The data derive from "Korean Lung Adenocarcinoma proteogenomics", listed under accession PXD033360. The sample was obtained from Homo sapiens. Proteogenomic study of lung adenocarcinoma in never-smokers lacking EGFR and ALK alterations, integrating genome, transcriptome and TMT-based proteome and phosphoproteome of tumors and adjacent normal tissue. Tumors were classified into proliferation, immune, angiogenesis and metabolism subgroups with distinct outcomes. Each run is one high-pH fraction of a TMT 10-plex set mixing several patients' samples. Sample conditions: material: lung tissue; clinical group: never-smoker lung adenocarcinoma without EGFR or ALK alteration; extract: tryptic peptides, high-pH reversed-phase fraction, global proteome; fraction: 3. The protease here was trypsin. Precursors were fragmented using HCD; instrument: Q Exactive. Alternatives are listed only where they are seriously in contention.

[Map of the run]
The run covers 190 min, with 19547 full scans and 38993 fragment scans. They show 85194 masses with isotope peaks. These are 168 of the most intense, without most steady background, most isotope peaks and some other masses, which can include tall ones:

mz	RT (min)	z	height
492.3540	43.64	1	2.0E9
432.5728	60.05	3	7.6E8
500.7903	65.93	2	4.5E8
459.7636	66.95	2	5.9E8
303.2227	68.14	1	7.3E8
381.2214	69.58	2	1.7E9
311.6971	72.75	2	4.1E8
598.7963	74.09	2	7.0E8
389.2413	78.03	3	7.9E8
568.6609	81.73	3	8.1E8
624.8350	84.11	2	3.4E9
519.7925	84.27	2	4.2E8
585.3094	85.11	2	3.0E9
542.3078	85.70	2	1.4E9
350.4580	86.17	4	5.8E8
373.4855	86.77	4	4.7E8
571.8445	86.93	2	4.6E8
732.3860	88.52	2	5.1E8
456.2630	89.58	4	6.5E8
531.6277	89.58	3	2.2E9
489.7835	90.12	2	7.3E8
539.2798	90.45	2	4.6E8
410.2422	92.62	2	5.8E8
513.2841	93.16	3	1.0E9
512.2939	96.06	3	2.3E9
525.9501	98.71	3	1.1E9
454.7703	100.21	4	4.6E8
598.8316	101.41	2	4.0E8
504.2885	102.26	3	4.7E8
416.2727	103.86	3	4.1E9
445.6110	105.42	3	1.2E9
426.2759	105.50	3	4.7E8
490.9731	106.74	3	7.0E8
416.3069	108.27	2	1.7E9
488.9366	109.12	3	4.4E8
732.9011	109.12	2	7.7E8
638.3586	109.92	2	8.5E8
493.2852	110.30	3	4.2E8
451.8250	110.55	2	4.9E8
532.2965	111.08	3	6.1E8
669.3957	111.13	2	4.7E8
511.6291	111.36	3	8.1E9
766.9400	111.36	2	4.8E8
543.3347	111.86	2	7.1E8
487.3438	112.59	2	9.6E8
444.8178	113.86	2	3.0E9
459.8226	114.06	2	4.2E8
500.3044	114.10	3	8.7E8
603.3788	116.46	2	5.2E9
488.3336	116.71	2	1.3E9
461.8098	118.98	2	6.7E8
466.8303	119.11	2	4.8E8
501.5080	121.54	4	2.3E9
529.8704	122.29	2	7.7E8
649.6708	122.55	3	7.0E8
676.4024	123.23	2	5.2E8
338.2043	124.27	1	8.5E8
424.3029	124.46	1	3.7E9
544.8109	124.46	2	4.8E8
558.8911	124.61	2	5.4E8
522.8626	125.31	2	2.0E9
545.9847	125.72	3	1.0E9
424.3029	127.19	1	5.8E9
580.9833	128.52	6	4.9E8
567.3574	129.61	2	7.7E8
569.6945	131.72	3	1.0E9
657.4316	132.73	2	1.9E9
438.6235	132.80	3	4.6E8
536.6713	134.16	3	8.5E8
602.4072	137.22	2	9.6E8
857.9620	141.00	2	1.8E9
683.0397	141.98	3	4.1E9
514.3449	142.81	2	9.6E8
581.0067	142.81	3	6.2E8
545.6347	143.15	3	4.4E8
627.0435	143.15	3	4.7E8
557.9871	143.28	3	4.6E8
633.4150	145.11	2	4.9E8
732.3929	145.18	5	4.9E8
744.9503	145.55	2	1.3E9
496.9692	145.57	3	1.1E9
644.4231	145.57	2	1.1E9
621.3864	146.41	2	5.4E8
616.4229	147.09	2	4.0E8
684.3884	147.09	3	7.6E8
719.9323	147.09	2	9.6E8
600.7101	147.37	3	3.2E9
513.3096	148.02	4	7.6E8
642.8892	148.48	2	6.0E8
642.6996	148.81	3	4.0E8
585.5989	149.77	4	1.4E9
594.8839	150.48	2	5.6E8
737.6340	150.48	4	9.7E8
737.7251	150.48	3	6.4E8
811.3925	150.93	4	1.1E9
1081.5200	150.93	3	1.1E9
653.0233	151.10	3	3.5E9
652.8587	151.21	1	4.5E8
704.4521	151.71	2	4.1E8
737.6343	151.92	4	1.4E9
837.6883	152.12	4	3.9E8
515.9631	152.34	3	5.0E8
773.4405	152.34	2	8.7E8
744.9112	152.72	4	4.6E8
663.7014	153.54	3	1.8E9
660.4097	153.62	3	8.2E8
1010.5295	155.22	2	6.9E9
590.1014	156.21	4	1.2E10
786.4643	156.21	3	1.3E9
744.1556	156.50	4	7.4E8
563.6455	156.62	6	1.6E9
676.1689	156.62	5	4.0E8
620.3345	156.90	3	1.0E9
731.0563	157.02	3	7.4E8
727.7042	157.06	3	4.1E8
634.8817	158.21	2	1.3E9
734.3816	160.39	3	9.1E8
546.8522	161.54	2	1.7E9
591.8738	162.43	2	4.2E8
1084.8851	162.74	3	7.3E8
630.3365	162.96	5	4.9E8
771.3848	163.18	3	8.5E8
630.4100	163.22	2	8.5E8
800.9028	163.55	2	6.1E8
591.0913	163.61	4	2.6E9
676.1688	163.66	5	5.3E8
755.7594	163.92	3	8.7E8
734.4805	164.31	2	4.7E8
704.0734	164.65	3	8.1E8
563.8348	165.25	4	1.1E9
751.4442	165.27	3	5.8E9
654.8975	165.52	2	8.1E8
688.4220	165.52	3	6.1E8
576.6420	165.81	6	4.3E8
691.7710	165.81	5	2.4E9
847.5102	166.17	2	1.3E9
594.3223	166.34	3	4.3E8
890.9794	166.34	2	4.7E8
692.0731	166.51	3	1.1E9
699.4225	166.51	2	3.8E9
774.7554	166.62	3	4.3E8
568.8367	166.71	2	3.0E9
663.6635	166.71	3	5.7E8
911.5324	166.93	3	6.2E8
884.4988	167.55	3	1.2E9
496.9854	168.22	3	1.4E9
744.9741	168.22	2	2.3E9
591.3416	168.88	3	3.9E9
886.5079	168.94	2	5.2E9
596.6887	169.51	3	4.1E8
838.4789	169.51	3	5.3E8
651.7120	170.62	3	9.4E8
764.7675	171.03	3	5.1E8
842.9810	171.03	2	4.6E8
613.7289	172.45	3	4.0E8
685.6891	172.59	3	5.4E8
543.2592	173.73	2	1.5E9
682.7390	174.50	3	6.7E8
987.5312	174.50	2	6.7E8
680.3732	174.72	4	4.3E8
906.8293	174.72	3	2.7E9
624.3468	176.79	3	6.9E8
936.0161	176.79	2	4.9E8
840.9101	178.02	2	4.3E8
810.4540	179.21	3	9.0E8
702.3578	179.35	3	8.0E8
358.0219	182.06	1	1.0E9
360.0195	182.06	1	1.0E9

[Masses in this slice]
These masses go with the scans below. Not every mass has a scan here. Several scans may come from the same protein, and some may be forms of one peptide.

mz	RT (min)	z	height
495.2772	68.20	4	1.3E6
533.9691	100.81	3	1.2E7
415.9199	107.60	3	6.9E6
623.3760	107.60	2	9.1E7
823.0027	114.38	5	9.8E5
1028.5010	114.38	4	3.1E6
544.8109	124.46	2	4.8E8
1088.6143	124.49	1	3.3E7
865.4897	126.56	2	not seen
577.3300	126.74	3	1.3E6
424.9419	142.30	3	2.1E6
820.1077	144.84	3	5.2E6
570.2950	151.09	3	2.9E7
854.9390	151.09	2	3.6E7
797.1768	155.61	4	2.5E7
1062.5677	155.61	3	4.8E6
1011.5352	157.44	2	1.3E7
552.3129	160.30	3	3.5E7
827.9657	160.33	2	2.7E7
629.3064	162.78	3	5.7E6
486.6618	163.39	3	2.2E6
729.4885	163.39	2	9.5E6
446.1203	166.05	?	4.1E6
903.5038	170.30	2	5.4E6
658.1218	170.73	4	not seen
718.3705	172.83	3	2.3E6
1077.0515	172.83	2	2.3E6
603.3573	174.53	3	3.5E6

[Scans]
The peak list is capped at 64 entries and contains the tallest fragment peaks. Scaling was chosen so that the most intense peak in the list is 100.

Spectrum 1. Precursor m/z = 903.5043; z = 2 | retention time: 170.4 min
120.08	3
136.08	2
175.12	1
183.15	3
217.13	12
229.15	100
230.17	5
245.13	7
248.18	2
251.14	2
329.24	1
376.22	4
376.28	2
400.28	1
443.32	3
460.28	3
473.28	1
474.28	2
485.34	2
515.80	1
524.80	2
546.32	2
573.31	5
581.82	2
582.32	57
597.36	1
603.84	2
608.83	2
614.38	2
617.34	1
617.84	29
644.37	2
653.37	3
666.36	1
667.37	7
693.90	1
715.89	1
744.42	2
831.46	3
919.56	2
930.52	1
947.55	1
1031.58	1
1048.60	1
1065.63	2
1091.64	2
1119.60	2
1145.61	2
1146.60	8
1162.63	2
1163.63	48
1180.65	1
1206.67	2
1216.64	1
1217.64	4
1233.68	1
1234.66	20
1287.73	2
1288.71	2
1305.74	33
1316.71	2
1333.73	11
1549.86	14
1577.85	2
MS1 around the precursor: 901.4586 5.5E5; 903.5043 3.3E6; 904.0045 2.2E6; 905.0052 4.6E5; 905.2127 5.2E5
Peak labels:
229.15	y2 +PI
376.22	y3 +F
473.28	y4 +P
329.24	b1 +(+229.16)-V
485.34	b2 +R
614.38	b3 +E
947.55	b6 +FSV
1048.60	b7 +T
524.80	b7++
1163.63	b8 +D
582.32	b8++
1234.66	b9 +A
617.84	b9++
1333.73	b10 +V
667.37	b10++
715.89	b11++ +P
1577.85	b12 +F
597.36	b3-NH3
744.42	b4-NH3
831.46	b5-NH3
930.52	b6-NH3
1031.58	b7-NH3
515.80	b7-H2O++
1145.61	b8-H2O
1146.60	b8-NH3
573.31	b8-H2O++
1216.64	b9-H2O
1217.64	b9-NH3
608.83	b9-H2O++
1316.71	b10-NH3
919.56	a6
1206.67	a9
1305.74	a10
1549.86	a12
217.13	int(PF-CO)
245.13	int(PF)
120.08	Imm-F
230.17	whole tag
Top hit: (+229.16)-VREFSVTDAVPFPI
Est. probability: 0.99
Other possibilities: none close
From: Heat shock protein 105 kDa (HSPH1, Q92598)

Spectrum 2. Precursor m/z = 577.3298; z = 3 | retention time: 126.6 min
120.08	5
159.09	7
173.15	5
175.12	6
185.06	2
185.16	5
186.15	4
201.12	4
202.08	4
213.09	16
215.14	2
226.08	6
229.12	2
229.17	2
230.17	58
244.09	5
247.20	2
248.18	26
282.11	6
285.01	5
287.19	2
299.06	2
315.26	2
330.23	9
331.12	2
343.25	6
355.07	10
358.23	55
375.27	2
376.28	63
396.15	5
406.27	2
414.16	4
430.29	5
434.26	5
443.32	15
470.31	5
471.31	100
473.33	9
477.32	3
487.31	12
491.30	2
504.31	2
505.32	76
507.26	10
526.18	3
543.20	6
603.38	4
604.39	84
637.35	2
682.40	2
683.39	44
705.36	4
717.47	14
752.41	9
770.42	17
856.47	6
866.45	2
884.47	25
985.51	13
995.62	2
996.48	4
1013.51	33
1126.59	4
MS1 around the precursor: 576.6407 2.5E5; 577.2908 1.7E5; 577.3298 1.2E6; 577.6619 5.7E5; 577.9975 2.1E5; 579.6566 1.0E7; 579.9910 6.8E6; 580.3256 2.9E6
Peak labels:
376.28	y1 +K(+229.16)
505.32	y2 +E
604.39	y3 +V
717.47	y4 +I
358.23	b1 +(+229.16)-Q
471.31	b2 +L
683.39	b4 +PD
770.42	b5 +S
884.47	b6 +N
1013.51	b7 +E
1126.59	b8 +I
487.31	y2-H2O
752.41	b5-H2O
866.45	b6-H2O
996.48	b7-NH3
330.23	a1
443.32	a2
856.47	a6
985.51	a7
201.12	int(VE-CO)
202.08	int(SN)
213.09	int(PD)
226.08	int(NE-H2O)
229.12	int(VE)
244.09	int(NE)
331.12	int(SNE)
414.16	int(PDSN)
543.20	int(PDSNE)
230.17	whole tag
Top hit: (+229.16)-QLPDSNEIVEK(+229.16)
Est. probability: 0.99
Other possibilities: none close
From: Prostaglandin G/H synthase 2 (PTGS2, P35354)

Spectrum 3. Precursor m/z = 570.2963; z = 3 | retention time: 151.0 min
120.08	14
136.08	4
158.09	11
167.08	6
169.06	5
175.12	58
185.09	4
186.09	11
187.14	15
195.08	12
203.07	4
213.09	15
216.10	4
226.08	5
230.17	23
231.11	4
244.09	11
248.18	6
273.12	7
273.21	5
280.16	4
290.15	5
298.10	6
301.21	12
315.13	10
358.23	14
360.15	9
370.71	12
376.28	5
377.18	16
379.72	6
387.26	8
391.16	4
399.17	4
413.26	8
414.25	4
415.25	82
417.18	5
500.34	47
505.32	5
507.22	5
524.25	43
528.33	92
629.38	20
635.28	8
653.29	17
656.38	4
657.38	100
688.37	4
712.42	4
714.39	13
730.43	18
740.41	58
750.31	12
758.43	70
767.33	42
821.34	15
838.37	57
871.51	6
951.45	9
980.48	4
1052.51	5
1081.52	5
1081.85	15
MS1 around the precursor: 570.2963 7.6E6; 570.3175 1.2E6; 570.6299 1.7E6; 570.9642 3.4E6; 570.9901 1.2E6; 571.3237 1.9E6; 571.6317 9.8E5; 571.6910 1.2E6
Peak labels:
175.12	y1 +R
290.15	y2 +D
377.18	y3 +S
524.25	y4 +F
653.29	y5 +E
767.33	y6 +N
838.37	y7 +A
951.45	y8 +I
1052.51	y9 +T
301.21	b1 +(+229.16)-A
358.23	b2 +G
415.25	b3 +G
528.33	b4 +I
657.38	b5 +E
758.43	b6 +T
871.51	b7 +I
158.09	y1-NH3
273.12	y2-NH3
360.15	y3-NH3
507.22	y4-NH3
635.28	y5-H2O
750.31	y6-NH3
821.34	y7-NH3
740.41	b6-H2O
273.21	a1
387.26	a3
500.34	a4
629.38	a5
730.43	a6
186.09	int(AN)
203.07	int(SD)
216.10	int(NE-CO)
226.08	int(NE-H2O)
244.09	int(NE)
315.13	int(ANE)
391.16	int(NEF)
120.08	Imm-F
230.17	whole tag
Top hit: (+229.16)-AGGIETIANEFSDR
Est. probability: 0.99
Other possibilities: none close
From: Heat shock protein 105 kDa (HSPH1, Q92598)

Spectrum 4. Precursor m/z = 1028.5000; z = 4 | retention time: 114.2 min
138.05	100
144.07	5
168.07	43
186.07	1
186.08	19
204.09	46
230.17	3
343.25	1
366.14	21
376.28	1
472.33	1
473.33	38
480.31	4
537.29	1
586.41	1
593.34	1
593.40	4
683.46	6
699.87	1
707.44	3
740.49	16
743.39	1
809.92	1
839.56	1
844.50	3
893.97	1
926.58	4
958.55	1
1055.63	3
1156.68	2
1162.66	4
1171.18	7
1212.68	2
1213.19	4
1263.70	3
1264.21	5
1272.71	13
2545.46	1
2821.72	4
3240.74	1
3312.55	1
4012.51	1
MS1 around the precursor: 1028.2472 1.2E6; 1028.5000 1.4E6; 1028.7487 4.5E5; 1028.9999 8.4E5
Peak labels:
376.28	y1 +K(+229.16)
473.33	y2 +P
586.41	y3 +L
683.46	y4 +P
740.49	y5 +G
839.56	y6 +V
926.58	y7 +S
1055.63	y8 +E
1156.68	y9 +T
343.25	b1 +(+229.16)-L
480.31	b2 +H
593.40	b3 +I
707.44	b4 +N
844.50	b5 +H
958.55	b6 +N
593.34	b8++ +NL
699.87	b10-NH3++
743.39	b11-NH3++
138.05	oxonium HexNAc fragment
144.07	oxonium HexNAc fragment
168.07	oxonium HexNAc-2H2O
186.08	oxonium HexNAc-H2O
204.09	oxonium HexNAc
366.14	oxonium HexHexNAc
1171.18	Y0++
1272.71	Y1++
230.17	whole tag
Top hit: (+229.16)-LHINHNNLTESVGPLPK(+229.16) carrying about 1769 Da of N-glycan of unsettled composition, taking the precursor as the M+1 isotope peak
Est. probability: 0.90
Other possibilities: none close
From: Lumican (LUM, P51884)

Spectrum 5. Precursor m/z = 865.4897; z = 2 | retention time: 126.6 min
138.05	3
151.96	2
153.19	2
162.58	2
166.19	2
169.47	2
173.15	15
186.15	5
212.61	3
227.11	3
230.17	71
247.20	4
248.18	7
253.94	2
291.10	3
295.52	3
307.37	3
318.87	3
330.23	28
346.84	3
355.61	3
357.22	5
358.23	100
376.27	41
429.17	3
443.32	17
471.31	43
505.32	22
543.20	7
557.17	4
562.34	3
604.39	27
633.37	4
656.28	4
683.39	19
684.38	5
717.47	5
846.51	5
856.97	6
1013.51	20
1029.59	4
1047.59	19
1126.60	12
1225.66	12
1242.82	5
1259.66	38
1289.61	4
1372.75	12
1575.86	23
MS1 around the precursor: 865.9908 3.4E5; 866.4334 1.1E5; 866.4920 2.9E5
Same neutral mass as scan 2, in a different charge state and at about the same time. Recurring here: scan 2's b2, b4, b7, b8, y1, y2, y3 and y4.
Peak labels:
376.27	y1 +K(+229.16)
505.32	y2 +E
604.39	y3 +V
717.47	y4 +I
846.51	y5 +E
1047.59	y7 +SN
1259.66	y9 +PD
1372.75	y10 +L
358.23	b1 +(+229.16)-Q
471.31	b2 +L
683.39	b4 +PD
1013.51	b7 +SNE
1126.60	b8 +I
1225.66	b9 +V
330.23	a1
443.32	a2
856.97	prec-NH3++
543.20	int(PDSNE)
656.28	int(PDSNEI)
230.17	whole tag
Top hit: (+229.16)-QLPDSNEIVEK(+229.16)
Est. probability: 0.99
Other possibilities: none close
From: Prostaglandin G/H synthase 2 (PTGS2, P35354)

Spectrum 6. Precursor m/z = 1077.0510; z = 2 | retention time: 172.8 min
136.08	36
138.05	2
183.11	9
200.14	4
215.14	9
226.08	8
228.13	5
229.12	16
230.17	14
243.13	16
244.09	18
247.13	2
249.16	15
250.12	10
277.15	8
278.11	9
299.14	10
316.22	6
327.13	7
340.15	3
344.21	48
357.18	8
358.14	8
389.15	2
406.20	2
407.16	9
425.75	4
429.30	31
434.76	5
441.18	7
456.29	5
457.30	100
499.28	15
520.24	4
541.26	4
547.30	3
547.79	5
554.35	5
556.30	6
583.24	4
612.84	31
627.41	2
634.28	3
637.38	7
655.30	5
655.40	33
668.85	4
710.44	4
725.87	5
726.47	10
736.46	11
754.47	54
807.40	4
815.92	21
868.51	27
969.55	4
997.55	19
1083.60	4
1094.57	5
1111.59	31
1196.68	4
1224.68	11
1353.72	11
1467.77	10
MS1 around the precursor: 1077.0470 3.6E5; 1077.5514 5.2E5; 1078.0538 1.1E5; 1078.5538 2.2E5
Peak labels:
247.13	y2 +EV
344.21	b1 +(+229.16)-N
457.30	b2 +I
554.35	b3 +P
655.40	b4 +T
754.47	b5 +V
868.51	b6 +N
997.55	b7 +E
1111.59	b8 +N
1224.68	b9 +L
1353.72	b10 +E
1467.77	b11 +N
229.12	y2-H2O
637.38	b4-H2O
736.46	b5-H2O
1094.57	b8-NH3
316.22	a1
429.30	a2
627.41	a4
726.47	a5
969.55	a7
1083.60	a8
1196.68	a9
200.14	int(NL-CO)
215.14	int(LE-CO)
226.08	int(NE-H2O)
228.13	int(NL)
243.13	int(LE)
244.09	int(NE)
249.16	int(YL-CO)
250.12	int(NY-CO)
277.15	int(YL)
278.11	int(NY)
299.14	int(YY-CO)
327.13	int(YY)
357.18	int(ENL)
358.14	int(NEN)
389.15	int(ENY-H2O)
406.20	int(YLE)
407.16	int(ENY)
441.18	int(NYY)
520.24	int(LENY)
541.26	int(PTVNE)
655.30	int(PTVNEN)
136.08	Imm-Y
230.17	whole tag
Top hit: (+229.16)-NIPTVNENLENYYLEV
Est. probability: 0.99
Other possibilities: none close
From: Lumican (LUM, P51884)

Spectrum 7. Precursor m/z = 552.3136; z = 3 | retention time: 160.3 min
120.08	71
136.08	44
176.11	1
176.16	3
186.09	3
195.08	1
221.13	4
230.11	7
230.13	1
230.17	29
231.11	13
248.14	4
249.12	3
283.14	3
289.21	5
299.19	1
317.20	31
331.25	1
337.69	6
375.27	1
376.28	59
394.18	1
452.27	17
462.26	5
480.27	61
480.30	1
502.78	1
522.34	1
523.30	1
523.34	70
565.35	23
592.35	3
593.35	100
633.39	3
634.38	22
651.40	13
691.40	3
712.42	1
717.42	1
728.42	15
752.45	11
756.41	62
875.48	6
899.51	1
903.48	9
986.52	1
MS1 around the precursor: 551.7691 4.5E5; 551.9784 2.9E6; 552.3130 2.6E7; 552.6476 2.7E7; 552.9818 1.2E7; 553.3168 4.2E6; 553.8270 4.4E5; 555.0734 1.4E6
Peak labels:
376.28	y1 +K(+229.16)
523.34	y2 +F
651.40	y3 +Q
752.45	y4 +T
899.51	y5 +F
317.20	b1 +(+229.16)-S
480.27	b2 +Y
593.35	b3 +L
756.41	b4 +Y
903.48	b5 +F
633.39	y3-H2O
634.38	y3-NH3
462.26	b2-H2O
986.52	b6-H2O
289.21	a1
452.27	a2
565.35	a3
728.42	a4
875.48	a5
221.13	int(FT-CO)
230.11	int(TQ)
231.11	int(FT-H2O)
249.12	int(FT)
120.08	Imm-F
136.08	Imm-Y
230.17	whole tag
Top hit: (+229.16)-SYLYFTQFK(+229.16)
Est. probability: 0.99
Other possibilities: none close
From: Myeloid-derived growth factor (MYDGF, Q969H8)

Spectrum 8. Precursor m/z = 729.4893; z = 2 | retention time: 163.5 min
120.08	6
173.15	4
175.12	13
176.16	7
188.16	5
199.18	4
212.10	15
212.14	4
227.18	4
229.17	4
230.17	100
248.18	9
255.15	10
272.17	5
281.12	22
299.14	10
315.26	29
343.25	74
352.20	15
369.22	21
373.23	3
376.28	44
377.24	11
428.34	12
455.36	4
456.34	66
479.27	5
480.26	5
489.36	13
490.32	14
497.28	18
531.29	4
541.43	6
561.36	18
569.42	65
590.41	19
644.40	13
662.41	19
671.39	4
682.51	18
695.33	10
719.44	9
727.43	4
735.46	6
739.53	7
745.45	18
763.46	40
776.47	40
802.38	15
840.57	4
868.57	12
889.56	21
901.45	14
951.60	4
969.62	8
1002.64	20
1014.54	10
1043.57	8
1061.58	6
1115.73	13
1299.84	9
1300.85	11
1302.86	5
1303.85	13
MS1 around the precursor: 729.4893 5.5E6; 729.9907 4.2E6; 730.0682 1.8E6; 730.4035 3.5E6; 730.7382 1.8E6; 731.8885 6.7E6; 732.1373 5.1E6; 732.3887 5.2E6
Peak labels:
376.28	y1 +K(+229.16)
489.36	y2 +I
590.41	y3 +T
776.47	y5 +GE
889.56	y6 +I
1002.64	y7 +L
1115.73	y8 +I
343.25	b1 +(+229.16)-L
456.34	b2 +I
569.42	b3 +L
682.51	b4 +I
739.53	b5 +G
868.57	b6 +E
969.62	b7 +T
951.60	b7-H2O
315.26	a1
428.34	a2
541.43	a3
840.57	a6
199.18	int(IL-CO)
227.18	int(IL)
230.17	whole tag
Top hit: (+229.16)-LILIGETIK(+229.16)
Est. probability: 0.99
Other possibilities: none close
From: Prostaglandin G/H synthase 2 (PTGS2, P35354) (or a close relative)

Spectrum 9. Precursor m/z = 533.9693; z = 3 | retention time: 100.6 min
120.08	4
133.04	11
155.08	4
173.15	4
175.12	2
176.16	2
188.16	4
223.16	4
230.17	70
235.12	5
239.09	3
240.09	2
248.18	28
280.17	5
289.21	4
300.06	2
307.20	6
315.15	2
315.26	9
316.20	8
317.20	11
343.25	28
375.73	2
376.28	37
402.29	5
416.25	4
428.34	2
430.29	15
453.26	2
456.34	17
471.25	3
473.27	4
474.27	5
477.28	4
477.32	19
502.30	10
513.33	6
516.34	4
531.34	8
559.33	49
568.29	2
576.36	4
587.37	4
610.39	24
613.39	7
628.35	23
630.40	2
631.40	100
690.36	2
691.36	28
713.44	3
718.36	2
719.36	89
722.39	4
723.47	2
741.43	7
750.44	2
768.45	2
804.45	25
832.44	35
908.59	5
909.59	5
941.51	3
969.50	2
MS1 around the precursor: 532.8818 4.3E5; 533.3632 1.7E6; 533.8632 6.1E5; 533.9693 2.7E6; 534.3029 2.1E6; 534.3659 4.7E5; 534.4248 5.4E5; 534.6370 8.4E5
Peak labels:
376.28	y1 +K(+229.16)
477.32	y2 +T
631.40	y4 +PG
316.20	y4++
768.45	y5 +H
317.20	b1 +(+229.16)-S
430.29	b2 +L
559.33	b3 +E
719.36	b4 +C(+57.02)
832.44	b5 +L
969.50	b6 +H
516.34	y3-H2O
613.39	y4-H2O
307.20	y4-H2O++
750.44	y5-H2O
375.73	y5-H2O++
289.21	a1
402.29	a2
531.34	a3
691.36	a4
804.45	a5
941.51	a6
155.08	int(PG)
235.12	int(HP)
133.04	Imm-C(cam)
230.17	whole tag
Top hit: (+229.16)-SLEC(+57.02)LHPGTK(+229.16)
Est. probability: 0.99
Other possibilities: none close
From: Complement factor I (CFI, P05156)

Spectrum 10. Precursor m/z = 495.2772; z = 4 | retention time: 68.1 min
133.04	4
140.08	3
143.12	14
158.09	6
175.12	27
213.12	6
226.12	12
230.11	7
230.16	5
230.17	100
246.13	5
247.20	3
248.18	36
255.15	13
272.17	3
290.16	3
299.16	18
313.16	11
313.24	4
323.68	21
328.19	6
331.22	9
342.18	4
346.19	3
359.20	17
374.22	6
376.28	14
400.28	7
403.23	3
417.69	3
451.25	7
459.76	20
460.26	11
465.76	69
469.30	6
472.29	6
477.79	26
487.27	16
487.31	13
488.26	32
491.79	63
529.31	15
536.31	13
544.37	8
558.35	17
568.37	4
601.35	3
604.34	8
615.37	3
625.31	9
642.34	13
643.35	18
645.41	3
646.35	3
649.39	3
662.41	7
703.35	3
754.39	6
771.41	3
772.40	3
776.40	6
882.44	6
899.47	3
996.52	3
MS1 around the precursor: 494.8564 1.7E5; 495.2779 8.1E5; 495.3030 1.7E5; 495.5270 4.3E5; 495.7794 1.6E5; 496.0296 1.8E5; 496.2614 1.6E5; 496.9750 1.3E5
Peak labels:
175.12	y1 +R
272.17	y2 +P
359.20	y3 +S
472.29	y4 +I
529.31	y5 +G
643.35	y6 +N
771.41	y7 +Q
899.47	y8 +Q
996.52	y9 +P
488.26	b2 +(+229.16)-EE
625.31	b3 +H
313.16	b3++
491.79	b4++ +K(+229.16)
328.19	b4+++
604.34	b6++ +PQ
403.23	b6+++
158.09	y1-NH3
255.15	y2-NH3
342.18	y3-NH3
754.39	y7-NH3
882.44	y8-NH3
331.22	a1
460.26	a2
230.17	whole tag
Top hit: (+229.16)-EEHK(+229.16)PQQNGISPR
Est. probability: 0.99
Other possibilities: none close
From: Ubiquitin carboxyl-terminal hydrolase 13 (USP13, Q92995)

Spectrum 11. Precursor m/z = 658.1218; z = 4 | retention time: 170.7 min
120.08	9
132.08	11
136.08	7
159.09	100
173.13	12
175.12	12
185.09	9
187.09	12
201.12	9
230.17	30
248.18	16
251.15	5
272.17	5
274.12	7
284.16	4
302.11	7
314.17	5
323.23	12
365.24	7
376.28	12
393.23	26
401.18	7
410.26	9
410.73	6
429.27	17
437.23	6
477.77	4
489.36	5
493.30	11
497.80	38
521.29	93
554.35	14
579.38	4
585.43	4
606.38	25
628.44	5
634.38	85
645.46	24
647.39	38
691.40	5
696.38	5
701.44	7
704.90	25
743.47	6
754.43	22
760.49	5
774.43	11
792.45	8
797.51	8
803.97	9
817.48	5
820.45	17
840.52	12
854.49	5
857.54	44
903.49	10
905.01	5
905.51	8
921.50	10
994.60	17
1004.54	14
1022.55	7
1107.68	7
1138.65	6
Peak labels:
175.12	y1 +R
645.46	y3 +LK(+229.16)
323.23	y3++
760.49	y4 +D
857.54	y5 +P
429.27	y5++
994.60	y6 +H
497.80	y6++
1107.68	y7 +I
554.35	y7++
647.39	y8++ +W
704.90	y9++ +D
754.43	y10++ +V
803.97	y11++ +V
854.49	y12++ +T
905.01	y13++ +T
393.23	b1 +(+229.16)-Y
521.29	b2 +Q
634.38	b3 +I
820.45	b4 +W
921.50	b5 +T
1022.55	b6 +T
628.44	y3-NH3
840.52	y5-NH3
696.38	y9-NH3++
903.49	b5-H2O
1004.54	b6-H2O
365.24	a1
493.30	a2
606.38	a3
173.13	int(TV-CO)
201.12	int(TV)
251.15	int(IH)
274.12	int(DW-CO)
302.11	int(DW)
314.17	int(VVD)
401.18	int(VDW)
437.23	int(WIH)
136.08	Imm-Y
159.09	Imm-W
230.17	whole tag
905.51	y13++ isotope
Top hit: (+229.16)-YQIWTTVVDWIHPDLK(+229.16)R with an M+1 precursor
Est. probability: 0.99
Other possibilities: none close
From: Complement factor I (CFI, P05156)

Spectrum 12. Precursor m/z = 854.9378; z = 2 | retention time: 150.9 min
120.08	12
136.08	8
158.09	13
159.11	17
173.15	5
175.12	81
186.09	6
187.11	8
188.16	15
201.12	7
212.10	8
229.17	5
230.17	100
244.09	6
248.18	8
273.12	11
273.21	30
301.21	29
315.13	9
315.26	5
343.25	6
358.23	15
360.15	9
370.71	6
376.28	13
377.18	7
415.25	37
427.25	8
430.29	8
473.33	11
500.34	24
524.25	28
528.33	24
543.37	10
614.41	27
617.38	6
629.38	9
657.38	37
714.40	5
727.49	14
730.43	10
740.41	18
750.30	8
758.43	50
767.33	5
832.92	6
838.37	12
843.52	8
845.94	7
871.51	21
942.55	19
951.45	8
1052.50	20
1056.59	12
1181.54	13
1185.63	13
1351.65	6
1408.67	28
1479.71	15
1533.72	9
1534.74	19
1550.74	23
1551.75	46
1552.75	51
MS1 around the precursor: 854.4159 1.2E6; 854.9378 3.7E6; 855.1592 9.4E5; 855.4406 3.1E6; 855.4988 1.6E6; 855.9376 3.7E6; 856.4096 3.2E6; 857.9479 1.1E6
Same neutral mass as scan 3, at another charge and at about the same time. Recurring here: scan 3's b7, y1, y3, y4, y6, y7, y8 and y9.
Peak labels:
175.12	y1 +R
377.18	y3 +SD
524.25	y4 +F
767.33	y6 +NE
838.37	y7 +A
951.45	y8 +I
1052.50	y9 +T
1181.54	y10 +E
1351.65	y12 +GI
1408.67	y13 +G
301.21	b1 +(+229.16)-A
358.23	b2 +G
415.25	b3 +G
528.33	b4 +I
657.38	b5 +E
758.43	b6 +T
871.51	b7 +I
942.55	b8 +A
1056.59	b9 +N
1185.63	b10 +E
158.09	y1-NH3
273.12	y2-NH3
360.15	y3-NH3
750.30	y6-NH3
740.41	b6-H2O
273.21	a1
500.34	a4
629.38	a5
730.43	a6
843.52	a7
845.94	prec-H2O++
186.09	int(AN)
244.09	int(NE)
315.13	int(ANE)
120.08	Imm-F
230.17	whole tag
Top hit: (+229.16)-AGGIETIANEFSDR
Est. probability: 0.99
Other possibilities: none close
From: Heat shock protein 105 kDa (HSPH1, Q92598)

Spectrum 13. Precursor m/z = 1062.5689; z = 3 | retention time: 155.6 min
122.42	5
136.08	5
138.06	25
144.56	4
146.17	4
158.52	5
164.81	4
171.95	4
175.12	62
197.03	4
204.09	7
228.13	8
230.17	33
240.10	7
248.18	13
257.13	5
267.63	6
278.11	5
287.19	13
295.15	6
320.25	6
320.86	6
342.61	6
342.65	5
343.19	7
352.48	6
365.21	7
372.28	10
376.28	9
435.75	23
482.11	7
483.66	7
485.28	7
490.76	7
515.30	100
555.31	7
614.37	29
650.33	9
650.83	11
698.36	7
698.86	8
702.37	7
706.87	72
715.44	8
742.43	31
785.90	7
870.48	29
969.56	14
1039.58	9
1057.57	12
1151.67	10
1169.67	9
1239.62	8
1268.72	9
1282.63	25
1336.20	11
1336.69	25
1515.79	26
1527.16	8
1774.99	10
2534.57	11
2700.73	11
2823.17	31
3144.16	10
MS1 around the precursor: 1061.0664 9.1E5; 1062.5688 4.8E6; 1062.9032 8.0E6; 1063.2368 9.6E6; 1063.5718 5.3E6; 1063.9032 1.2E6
Peak labels:
175.12	y1 +R
702.37	y5
650.33	y10++
706.87	y11++ +L
1336.20	y22++
287.19	b1 +(+229.16)-G
515.30	b3 +ID
614.37	b4 +V
742.43	b5 +Q
870.48	b6 +Q
969.56	b7 +V
1169.67	b9 +SL
1268.72	b10 +V
295.15	y2-NH3
1282.63	y10-NH3
698.36	y11-NH3++
1039.58	b8-NH3
1151.67	b9-H2O
372.28	a2
228.13	int(VQ)
257.13	int(QQ)
278.11	int(NY)
136.08	Imm-Y
230.17	whole tag
650.83	y10++ isotope
698.86	y11-NH3++ isotope
1336.69	y22++ isotope
Top hit: (+229.16)-GIDVQQVSLVINYDLPTNRENYIHR
Est. probability: 0.99
Other possibilities: none close
From: Eukaryotic initiation factor 4A-II (EIF4A2, Q14240) (or a close relative)

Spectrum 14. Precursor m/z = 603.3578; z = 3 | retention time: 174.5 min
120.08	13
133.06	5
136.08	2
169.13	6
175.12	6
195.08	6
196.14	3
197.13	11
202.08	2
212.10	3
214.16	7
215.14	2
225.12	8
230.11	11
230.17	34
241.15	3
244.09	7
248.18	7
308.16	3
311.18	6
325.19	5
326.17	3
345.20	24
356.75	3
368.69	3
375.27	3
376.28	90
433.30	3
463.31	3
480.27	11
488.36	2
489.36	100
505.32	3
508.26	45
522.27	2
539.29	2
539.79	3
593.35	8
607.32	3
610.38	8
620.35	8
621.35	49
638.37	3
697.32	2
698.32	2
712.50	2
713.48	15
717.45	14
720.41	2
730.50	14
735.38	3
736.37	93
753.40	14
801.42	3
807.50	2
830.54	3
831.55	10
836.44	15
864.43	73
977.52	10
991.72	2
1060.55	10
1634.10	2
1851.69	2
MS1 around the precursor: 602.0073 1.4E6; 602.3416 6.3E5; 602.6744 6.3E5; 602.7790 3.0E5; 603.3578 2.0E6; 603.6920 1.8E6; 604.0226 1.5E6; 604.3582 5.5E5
Peak labels:
376.28	y1 +K(+229.16)
489.36	y2 +L
730.50	y4 +QI
831.55	y5 +T
345.20	b1 +(+229.16)-D
508.26	b2 +Y
621.35	b3 +L
736.37	b4 +D
864.43	b5 +Q
977.52	b6 +L
712.50	y4-H2O
713.48	y4-NH3
1060.55	b7-H2O
480.27	a2
593.35	a3
836.44	a5
197.13	int(LT-H2O)
212.10	int(TQ-H2O)
215.14	int(LT)
230.11	int(TQ)
244.09	int(DQ)
136.08	Imm-Y
230.17	whole tag
Top hit: (+229.16)-DYLDQLTQILK(+229.16)
Est. probability: 0.99
Other possibilities: none close
From: Mitogen-activated protein kinase 13 (MAPK13, O15264)

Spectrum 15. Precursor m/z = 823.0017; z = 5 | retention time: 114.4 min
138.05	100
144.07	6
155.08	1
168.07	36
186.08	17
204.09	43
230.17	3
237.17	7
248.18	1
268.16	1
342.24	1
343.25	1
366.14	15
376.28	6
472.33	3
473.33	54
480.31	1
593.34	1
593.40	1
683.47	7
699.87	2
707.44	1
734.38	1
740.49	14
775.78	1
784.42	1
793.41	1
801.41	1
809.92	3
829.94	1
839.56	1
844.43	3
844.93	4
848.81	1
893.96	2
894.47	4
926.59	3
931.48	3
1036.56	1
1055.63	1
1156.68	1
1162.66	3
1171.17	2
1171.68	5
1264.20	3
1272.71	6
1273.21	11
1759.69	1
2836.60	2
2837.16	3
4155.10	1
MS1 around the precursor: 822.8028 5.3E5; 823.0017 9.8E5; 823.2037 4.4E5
Peak labels:
376.28	y1 +K(+229.16)
473.33	y2 +P
237.17	y2++
683.47	y4 +PL
342.24	y4++
740.49	y5 +G
839.56	y6 +V
926.59	y7 +S
1055.63	y8 +E
1156.68	y9 +T
343.25	b1 +(+229.16)-L
480.31	b2 +H
593.40	b3 +I
707.44	b4 +N
593.34	b8++
829.94	b13++
699.87	b10-NH3++
138.05	oxonium HexNAc fragment
144.07	oxonium HexNAc fragment
168.07	oxonium HexNAc-2H2O
186.08	oxonium HexNAc-H2O
204.09	oxonium HexNAc
366.14	oxonium HexHexNAc
848.81	Y1+++
1171.17	Y0++
1272.71	Y1++
155.08	int(GP)
268.16	int(GPL)
230.17	whole tag
1171.68	Y0++ isotope
1273.21	Y1++ isotope
Top hit: (+229.16)-LHINHNNLTESVGPLPK(+229.16) plus an N-glycan near 1769 Da; its composition is open, taking the precursor as the M+1 isotope peak
Est. probability: 0.90
Other possibilities: none close
From: Lumican (LUM, P51884)

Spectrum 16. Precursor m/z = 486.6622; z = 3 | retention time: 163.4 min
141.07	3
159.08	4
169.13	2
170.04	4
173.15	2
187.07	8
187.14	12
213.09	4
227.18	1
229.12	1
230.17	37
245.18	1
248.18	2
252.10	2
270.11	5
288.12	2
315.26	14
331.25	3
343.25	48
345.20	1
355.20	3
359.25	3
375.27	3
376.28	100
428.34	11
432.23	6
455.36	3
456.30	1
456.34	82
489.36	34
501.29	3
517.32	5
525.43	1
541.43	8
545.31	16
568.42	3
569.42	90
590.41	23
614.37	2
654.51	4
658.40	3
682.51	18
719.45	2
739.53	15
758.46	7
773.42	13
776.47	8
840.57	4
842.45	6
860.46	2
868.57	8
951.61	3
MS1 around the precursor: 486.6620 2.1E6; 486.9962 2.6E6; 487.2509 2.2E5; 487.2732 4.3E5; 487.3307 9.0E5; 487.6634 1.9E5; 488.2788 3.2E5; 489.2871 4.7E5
The same neutral mass as scan 8, in a different charge state and at about the same time. The peaks in common include scan 8's b3, b4, b5, b6, y1, y2, y3 and y5.
Peak labels:
376.28	y1 +K(+229.16)
489.36	y2 +I
245.18	y2++
590.41	y3 +T
719.45	y4 +E
776.47	y5 +G
343.25	b1 +(+229.16)-L
456.34	b2 +I
569.42	b3 +L
682.51	b4 +I
739.53	b5 +G
868.57	b6 +E
359.25	y1-NH3
758.46	y5-H2O
951.61	b7-H2O
315.26	a1
428.34	a2
541.43	a3
654.51	a4
840.57	a6
159.08	int(GE-CO)
187.07	int(GE)
227.18	int(IL)
270.11	int(GET-H2O)
288.12	int(GET)
230.17	whole tag
Top hit: (+229.16)-LILIGETIK(+229.16)
Est. probability: 0.99
Other possibilities: none close
From: Prostaglandin G/H synthase 2 (PTGS2, P35354) (or a close relative)

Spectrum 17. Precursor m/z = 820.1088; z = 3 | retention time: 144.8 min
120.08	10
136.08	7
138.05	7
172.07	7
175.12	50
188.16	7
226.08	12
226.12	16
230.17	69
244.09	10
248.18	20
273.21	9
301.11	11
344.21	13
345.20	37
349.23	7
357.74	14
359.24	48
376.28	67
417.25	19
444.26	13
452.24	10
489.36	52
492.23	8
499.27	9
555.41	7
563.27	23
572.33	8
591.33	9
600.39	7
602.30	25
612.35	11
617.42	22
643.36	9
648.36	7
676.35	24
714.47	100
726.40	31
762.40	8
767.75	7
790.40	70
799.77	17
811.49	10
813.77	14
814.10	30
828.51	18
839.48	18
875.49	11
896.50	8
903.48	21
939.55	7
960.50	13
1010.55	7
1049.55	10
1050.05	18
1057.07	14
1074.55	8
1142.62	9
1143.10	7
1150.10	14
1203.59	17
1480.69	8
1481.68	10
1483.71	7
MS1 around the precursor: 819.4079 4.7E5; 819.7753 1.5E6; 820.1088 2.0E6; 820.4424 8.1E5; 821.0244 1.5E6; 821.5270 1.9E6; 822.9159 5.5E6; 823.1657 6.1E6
Peak labels:
376.28	y1 +K(+229.16)
489.36	y2 +I
617.42	y3 +Q
714.47	y4 +P
357.74	y4++
828.51	y5 +N
345.20	b1 +(+229.16)-D
492.23	b2 +M(+15.99)
563.27	b3 +A
676.35	b4 +L
790.40	b5 +N
903.48	b6 +I
960.50	b7 +G
1074.55	b8 +N
1203.59	b9 +E
600.39	y3-NH3
349.23	y4-NH3++
811.49	y5-NH3
939.55	y6-NH3
499.27	b3-CH4SO
612.35	b4-CH4SO
726.40	b5-CH4SO
839.48	b6-CH4SO
896.50	b7-CH4SO
1010.55	b8-CH4SO
648.36	a4
762.40	a5
875.49	a6
814.10	prec-H2O+++
172.07	int(GN)
226.08	int(NE-H2O)
226.12	int(PQ)
244.09	int(NE)
301.11	int(GNE)
230.17	whole tag
Top hit: (+229.16)-DM(+15.99)ALNIGNEIDAQNPQIK(+229.16)
Est. probability: 0.99
Other possibilities: none close
From: Synaptosomal-associated protein 23 (SNAP23, O00161)

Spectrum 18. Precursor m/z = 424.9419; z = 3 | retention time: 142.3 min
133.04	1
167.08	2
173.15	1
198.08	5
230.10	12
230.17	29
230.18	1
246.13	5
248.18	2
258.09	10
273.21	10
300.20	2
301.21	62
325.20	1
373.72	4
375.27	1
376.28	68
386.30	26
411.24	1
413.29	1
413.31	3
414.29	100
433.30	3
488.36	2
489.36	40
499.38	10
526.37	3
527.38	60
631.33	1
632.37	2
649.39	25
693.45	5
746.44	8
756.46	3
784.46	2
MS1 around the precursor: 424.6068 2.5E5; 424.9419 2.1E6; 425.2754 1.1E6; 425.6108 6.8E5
Peak labels:
376.28	y1 +K(+229.16)
489.36	y2 +I
649.39	y3 +C(+57.02)
325.20	y3++
746.44	y4 +P
373.72	y4++
301.21	b1 +(+229.16)-A
414.29	b2 +I
527.38	b3 +L
784.46	b5 +PC(+57.02)
632.37	y3-NH3
273.21	a1
386.30	a2
499.38	a3
756.46	a5
230.10	int(PC(+57.02)-CO)
258.09	int(PC(+57.02))
133.04	Imm-C(cam)
230.17	whole tag
Top hit: (+229.16)-AILPC(+57.02)IK(+229.16)
Est. probability: 0.45
Other possibilities: (+229.16)-AIIPC(+57.02)IK(+229.16), 0.45
From: Eukaryotic initiation factor 4A-II (EIF4A2, Q14240) (or a close relative)

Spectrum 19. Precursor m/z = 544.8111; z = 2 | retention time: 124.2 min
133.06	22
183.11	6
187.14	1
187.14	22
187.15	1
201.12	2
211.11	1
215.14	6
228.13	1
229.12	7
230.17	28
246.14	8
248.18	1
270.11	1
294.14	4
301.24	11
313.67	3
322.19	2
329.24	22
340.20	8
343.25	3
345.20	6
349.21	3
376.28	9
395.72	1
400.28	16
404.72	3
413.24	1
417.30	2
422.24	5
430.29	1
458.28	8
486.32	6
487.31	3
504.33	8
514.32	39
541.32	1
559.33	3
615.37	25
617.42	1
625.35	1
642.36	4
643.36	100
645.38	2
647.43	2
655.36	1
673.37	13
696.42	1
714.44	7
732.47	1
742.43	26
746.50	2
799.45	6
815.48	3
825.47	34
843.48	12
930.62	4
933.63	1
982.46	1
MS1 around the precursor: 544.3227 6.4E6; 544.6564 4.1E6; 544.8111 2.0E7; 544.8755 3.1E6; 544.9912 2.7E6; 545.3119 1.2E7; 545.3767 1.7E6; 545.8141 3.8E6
Peak labels:
133.06	y1 +N
246.14	y2 +L
329.24	b1 +(+229.16)-V
400.28	b2 +A
514.32	b3 +N
643.36	b4 +E
742.43	b5 +V
843.48	b6 +T
228.13	y2-H2O
229.12	y2-NH3
625.35	b4-H2O
825.47	b6-H2O
301.24	a1
486.32	a3
615.37	a4
714.44	a5
815.48	a6
183.11	int(VT-H2O)
187.14	int(TL-CO)
201.12	int(VT)
215.14	int(TL)
230.17	whole tag
Top hit: (+229.16)-VANEVTLN
Est. probability: 0.99
Other possibilities: none close
From: Lumican (LUM, P51884)

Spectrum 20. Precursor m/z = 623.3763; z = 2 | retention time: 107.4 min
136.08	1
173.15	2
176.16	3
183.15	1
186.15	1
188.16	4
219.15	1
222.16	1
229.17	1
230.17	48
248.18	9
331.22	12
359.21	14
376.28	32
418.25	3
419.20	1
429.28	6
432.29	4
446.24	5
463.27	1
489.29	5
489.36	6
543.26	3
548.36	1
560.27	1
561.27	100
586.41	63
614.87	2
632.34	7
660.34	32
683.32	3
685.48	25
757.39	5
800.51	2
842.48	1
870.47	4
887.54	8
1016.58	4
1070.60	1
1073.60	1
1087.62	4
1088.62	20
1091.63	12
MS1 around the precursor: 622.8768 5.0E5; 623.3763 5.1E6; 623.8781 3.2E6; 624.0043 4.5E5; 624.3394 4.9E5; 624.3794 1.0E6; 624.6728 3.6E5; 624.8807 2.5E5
Peak labels:
376.28	y1 +K(+229.16)
489.36	y2 +L
586.41	y3 +P
685.48	y4 +V
800.51	y5 +D
887.54	y6 +S
359.21	b1 +(+229.16)-E
446.24	b2 +S
561.27	b3 +D
660.34	b4 +V
757.39	b5 +P
870.47	b6 +L
543.26	b3-H2O
331.22	a1
418.25	a2
632.34	a4
842.48	a6
230.17	whole tag
Top hit: (+229.16)-ESDVPLK(+229.16)
Est. probability: 0.99
Other possibilities: none close
From: Myeloid-derived growth factor (MYDGF, Q969H8)

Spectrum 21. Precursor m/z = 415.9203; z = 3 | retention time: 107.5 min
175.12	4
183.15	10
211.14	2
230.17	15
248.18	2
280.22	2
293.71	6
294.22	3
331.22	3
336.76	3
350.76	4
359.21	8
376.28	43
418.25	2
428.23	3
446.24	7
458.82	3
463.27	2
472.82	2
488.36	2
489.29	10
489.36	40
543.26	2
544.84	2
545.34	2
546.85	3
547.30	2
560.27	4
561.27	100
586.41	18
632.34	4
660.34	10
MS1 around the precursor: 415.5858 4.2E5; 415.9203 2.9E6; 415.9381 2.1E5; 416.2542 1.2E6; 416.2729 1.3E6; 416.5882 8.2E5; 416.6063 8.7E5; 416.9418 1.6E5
The same neutral mass as scan 20, at another charge and at about the same time. Recurring here: that scan's b1, b2, b3, b4, y1, y2 and y3.
Peak labels:
376.28	y1 +K(+229.16)
489.36	y2 +L
586.41	y3 +P
293.71	y3++
359.21	b1 +(+229.16)-E
446.24	b2 +S
561.27	b3 +D
660.34	b4 +V
428.23	b2-H2O
543.26	b3-H2O
331.22	a1
418.25	a2
632.34	a4
183.15	int(PL-CO)
211.14	int(PL)
230.17	whole tag
Top hit: (+229.16)-ESDVPLK(+229.16)
Est. probability: 0.99
Other possibilities: none close
From: Myeloid-derived growth factor (MYDGF, Q969H8)

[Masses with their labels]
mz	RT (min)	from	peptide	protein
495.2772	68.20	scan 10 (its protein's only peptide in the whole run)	(+229.16)-EEHK(+229.16)PQQNGISPR	USP13 (rests on one peptide)
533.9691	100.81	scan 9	(+229.16)-SLEC(+57.02)LHPGTK(+229.16)	CFI
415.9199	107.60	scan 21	(+229.16)-ESDVPLK(+229.16)	MYDGF
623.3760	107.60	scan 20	(+229.16)-ESDVPLK(+229.16)	MYDGF
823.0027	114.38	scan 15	(+229.16)-LHINHNNLTESVGPLPK(+229.16) with an N-glycan of about 1769 Da, composition not settled, taking the precursor as the M+1 isotope peak	LUM
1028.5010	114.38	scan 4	(+229.16)-LHINHNNLTESVGPLPK(+229.16) carrying about 1769 Da of N-glycan of unsettled composition, taking the precursor as the M+1 isotope peak	LUM
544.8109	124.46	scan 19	(+229.16)-VANEVTLN	LUM
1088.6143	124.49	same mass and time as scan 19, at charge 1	(+229.16)-VANEVTLN	LUM
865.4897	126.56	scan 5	(+229.16)-QLPDSNEIVEK(+229.16)	PTGS2
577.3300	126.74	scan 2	(+229.16)-QLPDSNEIVEK(+229.16)	PTGS2
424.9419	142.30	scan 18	(+229.16)-AILPC(+57.02)IK(+229.16) (I or L uncertain)	EIF4A2 (or a close relative)
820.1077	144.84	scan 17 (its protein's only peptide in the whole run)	(+229.16)-DM(+15.99)ALNIGNEIDAQNPQIK(+229.16)	SNAP23 (rests on one peptide)
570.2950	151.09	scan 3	(+229.16)-AGGIETIANEFSDR	HSPH1
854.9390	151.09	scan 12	(+229.16)-AGGIETIANEFSDR	HSPH1
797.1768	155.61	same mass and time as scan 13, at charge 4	(+229.16)-GIDVQQVSLVINYDLPTNRENYIHR	EIF4A2 (or a close relative)
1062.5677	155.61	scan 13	(+229.16)-GIDVQQVSLVINYDLPTNRENYIHR	EIF4A2 (or a close relative)
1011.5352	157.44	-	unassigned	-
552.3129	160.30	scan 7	(+229.16)-SYLYFTQFK(+229.16)	MYDGF
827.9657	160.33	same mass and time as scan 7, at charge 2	(+229.16)-SYLYFTQFK(+229.16)	MYDGF
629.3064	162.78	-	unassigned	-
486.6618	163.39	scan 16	(+229.16)-LILIGETIK(+229.16)	PTGS2 (or a close relative)
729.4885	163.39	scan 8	(+229.16)-LILIGETIK(+229.16)	PTGS2 (or a close relative)
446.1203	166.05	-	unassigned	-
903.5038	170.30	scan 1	(+229.16)-VREFSVTDAVPFPI	HSPH1
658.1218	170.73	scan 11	(+229.16)-YQIWTTVVDWIHPDLK(+229.16)R with an M+1 precursor	CFI
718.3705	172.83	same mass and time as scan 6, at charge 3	(+229.16)-NIPTVNENLENYYLEV	LUM
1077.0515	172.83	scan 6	(+229.16)-NIPTVNENLENYYLEV	LUM
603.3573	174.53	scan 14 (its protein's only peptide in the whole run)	(+229.16)-DYLDQLTQILK(+229.16)	MAPK13 (rests on one peptide)

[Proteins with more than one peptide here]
- Scans 1, 3 and 12: 2 peptides of Heat shock protein 105 kDa (HSPH1, Q92598). These scans cover residues 20-33 and 389-402 of its 858 residues.
- Scans 2, 5, 8 and 16: 2 peptides of Prostaglandin G/H synthase 2 (PTGS2, P35354). These scans cover residues 156-166 and 320-328 of its 604 residues. 1 of the peptides could also come from a close relative.
- Scans 4, 6, 15 and 19: 3 peptides of Lumican (LUM, P51884). These scans cover residues 121-137, 268-283 and 331-338 of its 338 residues.
- Scans 7, 20 and 21: 2 peptides of Myeloid-derived growth factor (MYDGF, Q969H8). These scans cover residues 101-109 and 131-137 of its 173 residues.
- Scans 9 and 11: 2 peptides of Complement factor I (CFI, P05156). These scans cover residues 90-99 and 390-406 of its 583 residues.
- Scans 13 and 18: 2 peptides of Eukaryotic initiation factor 4A-II (EIF4A2, Q14240). These scans cover residues 63-69 and 336-360 of its 407 residues. Each could also come from a close relative.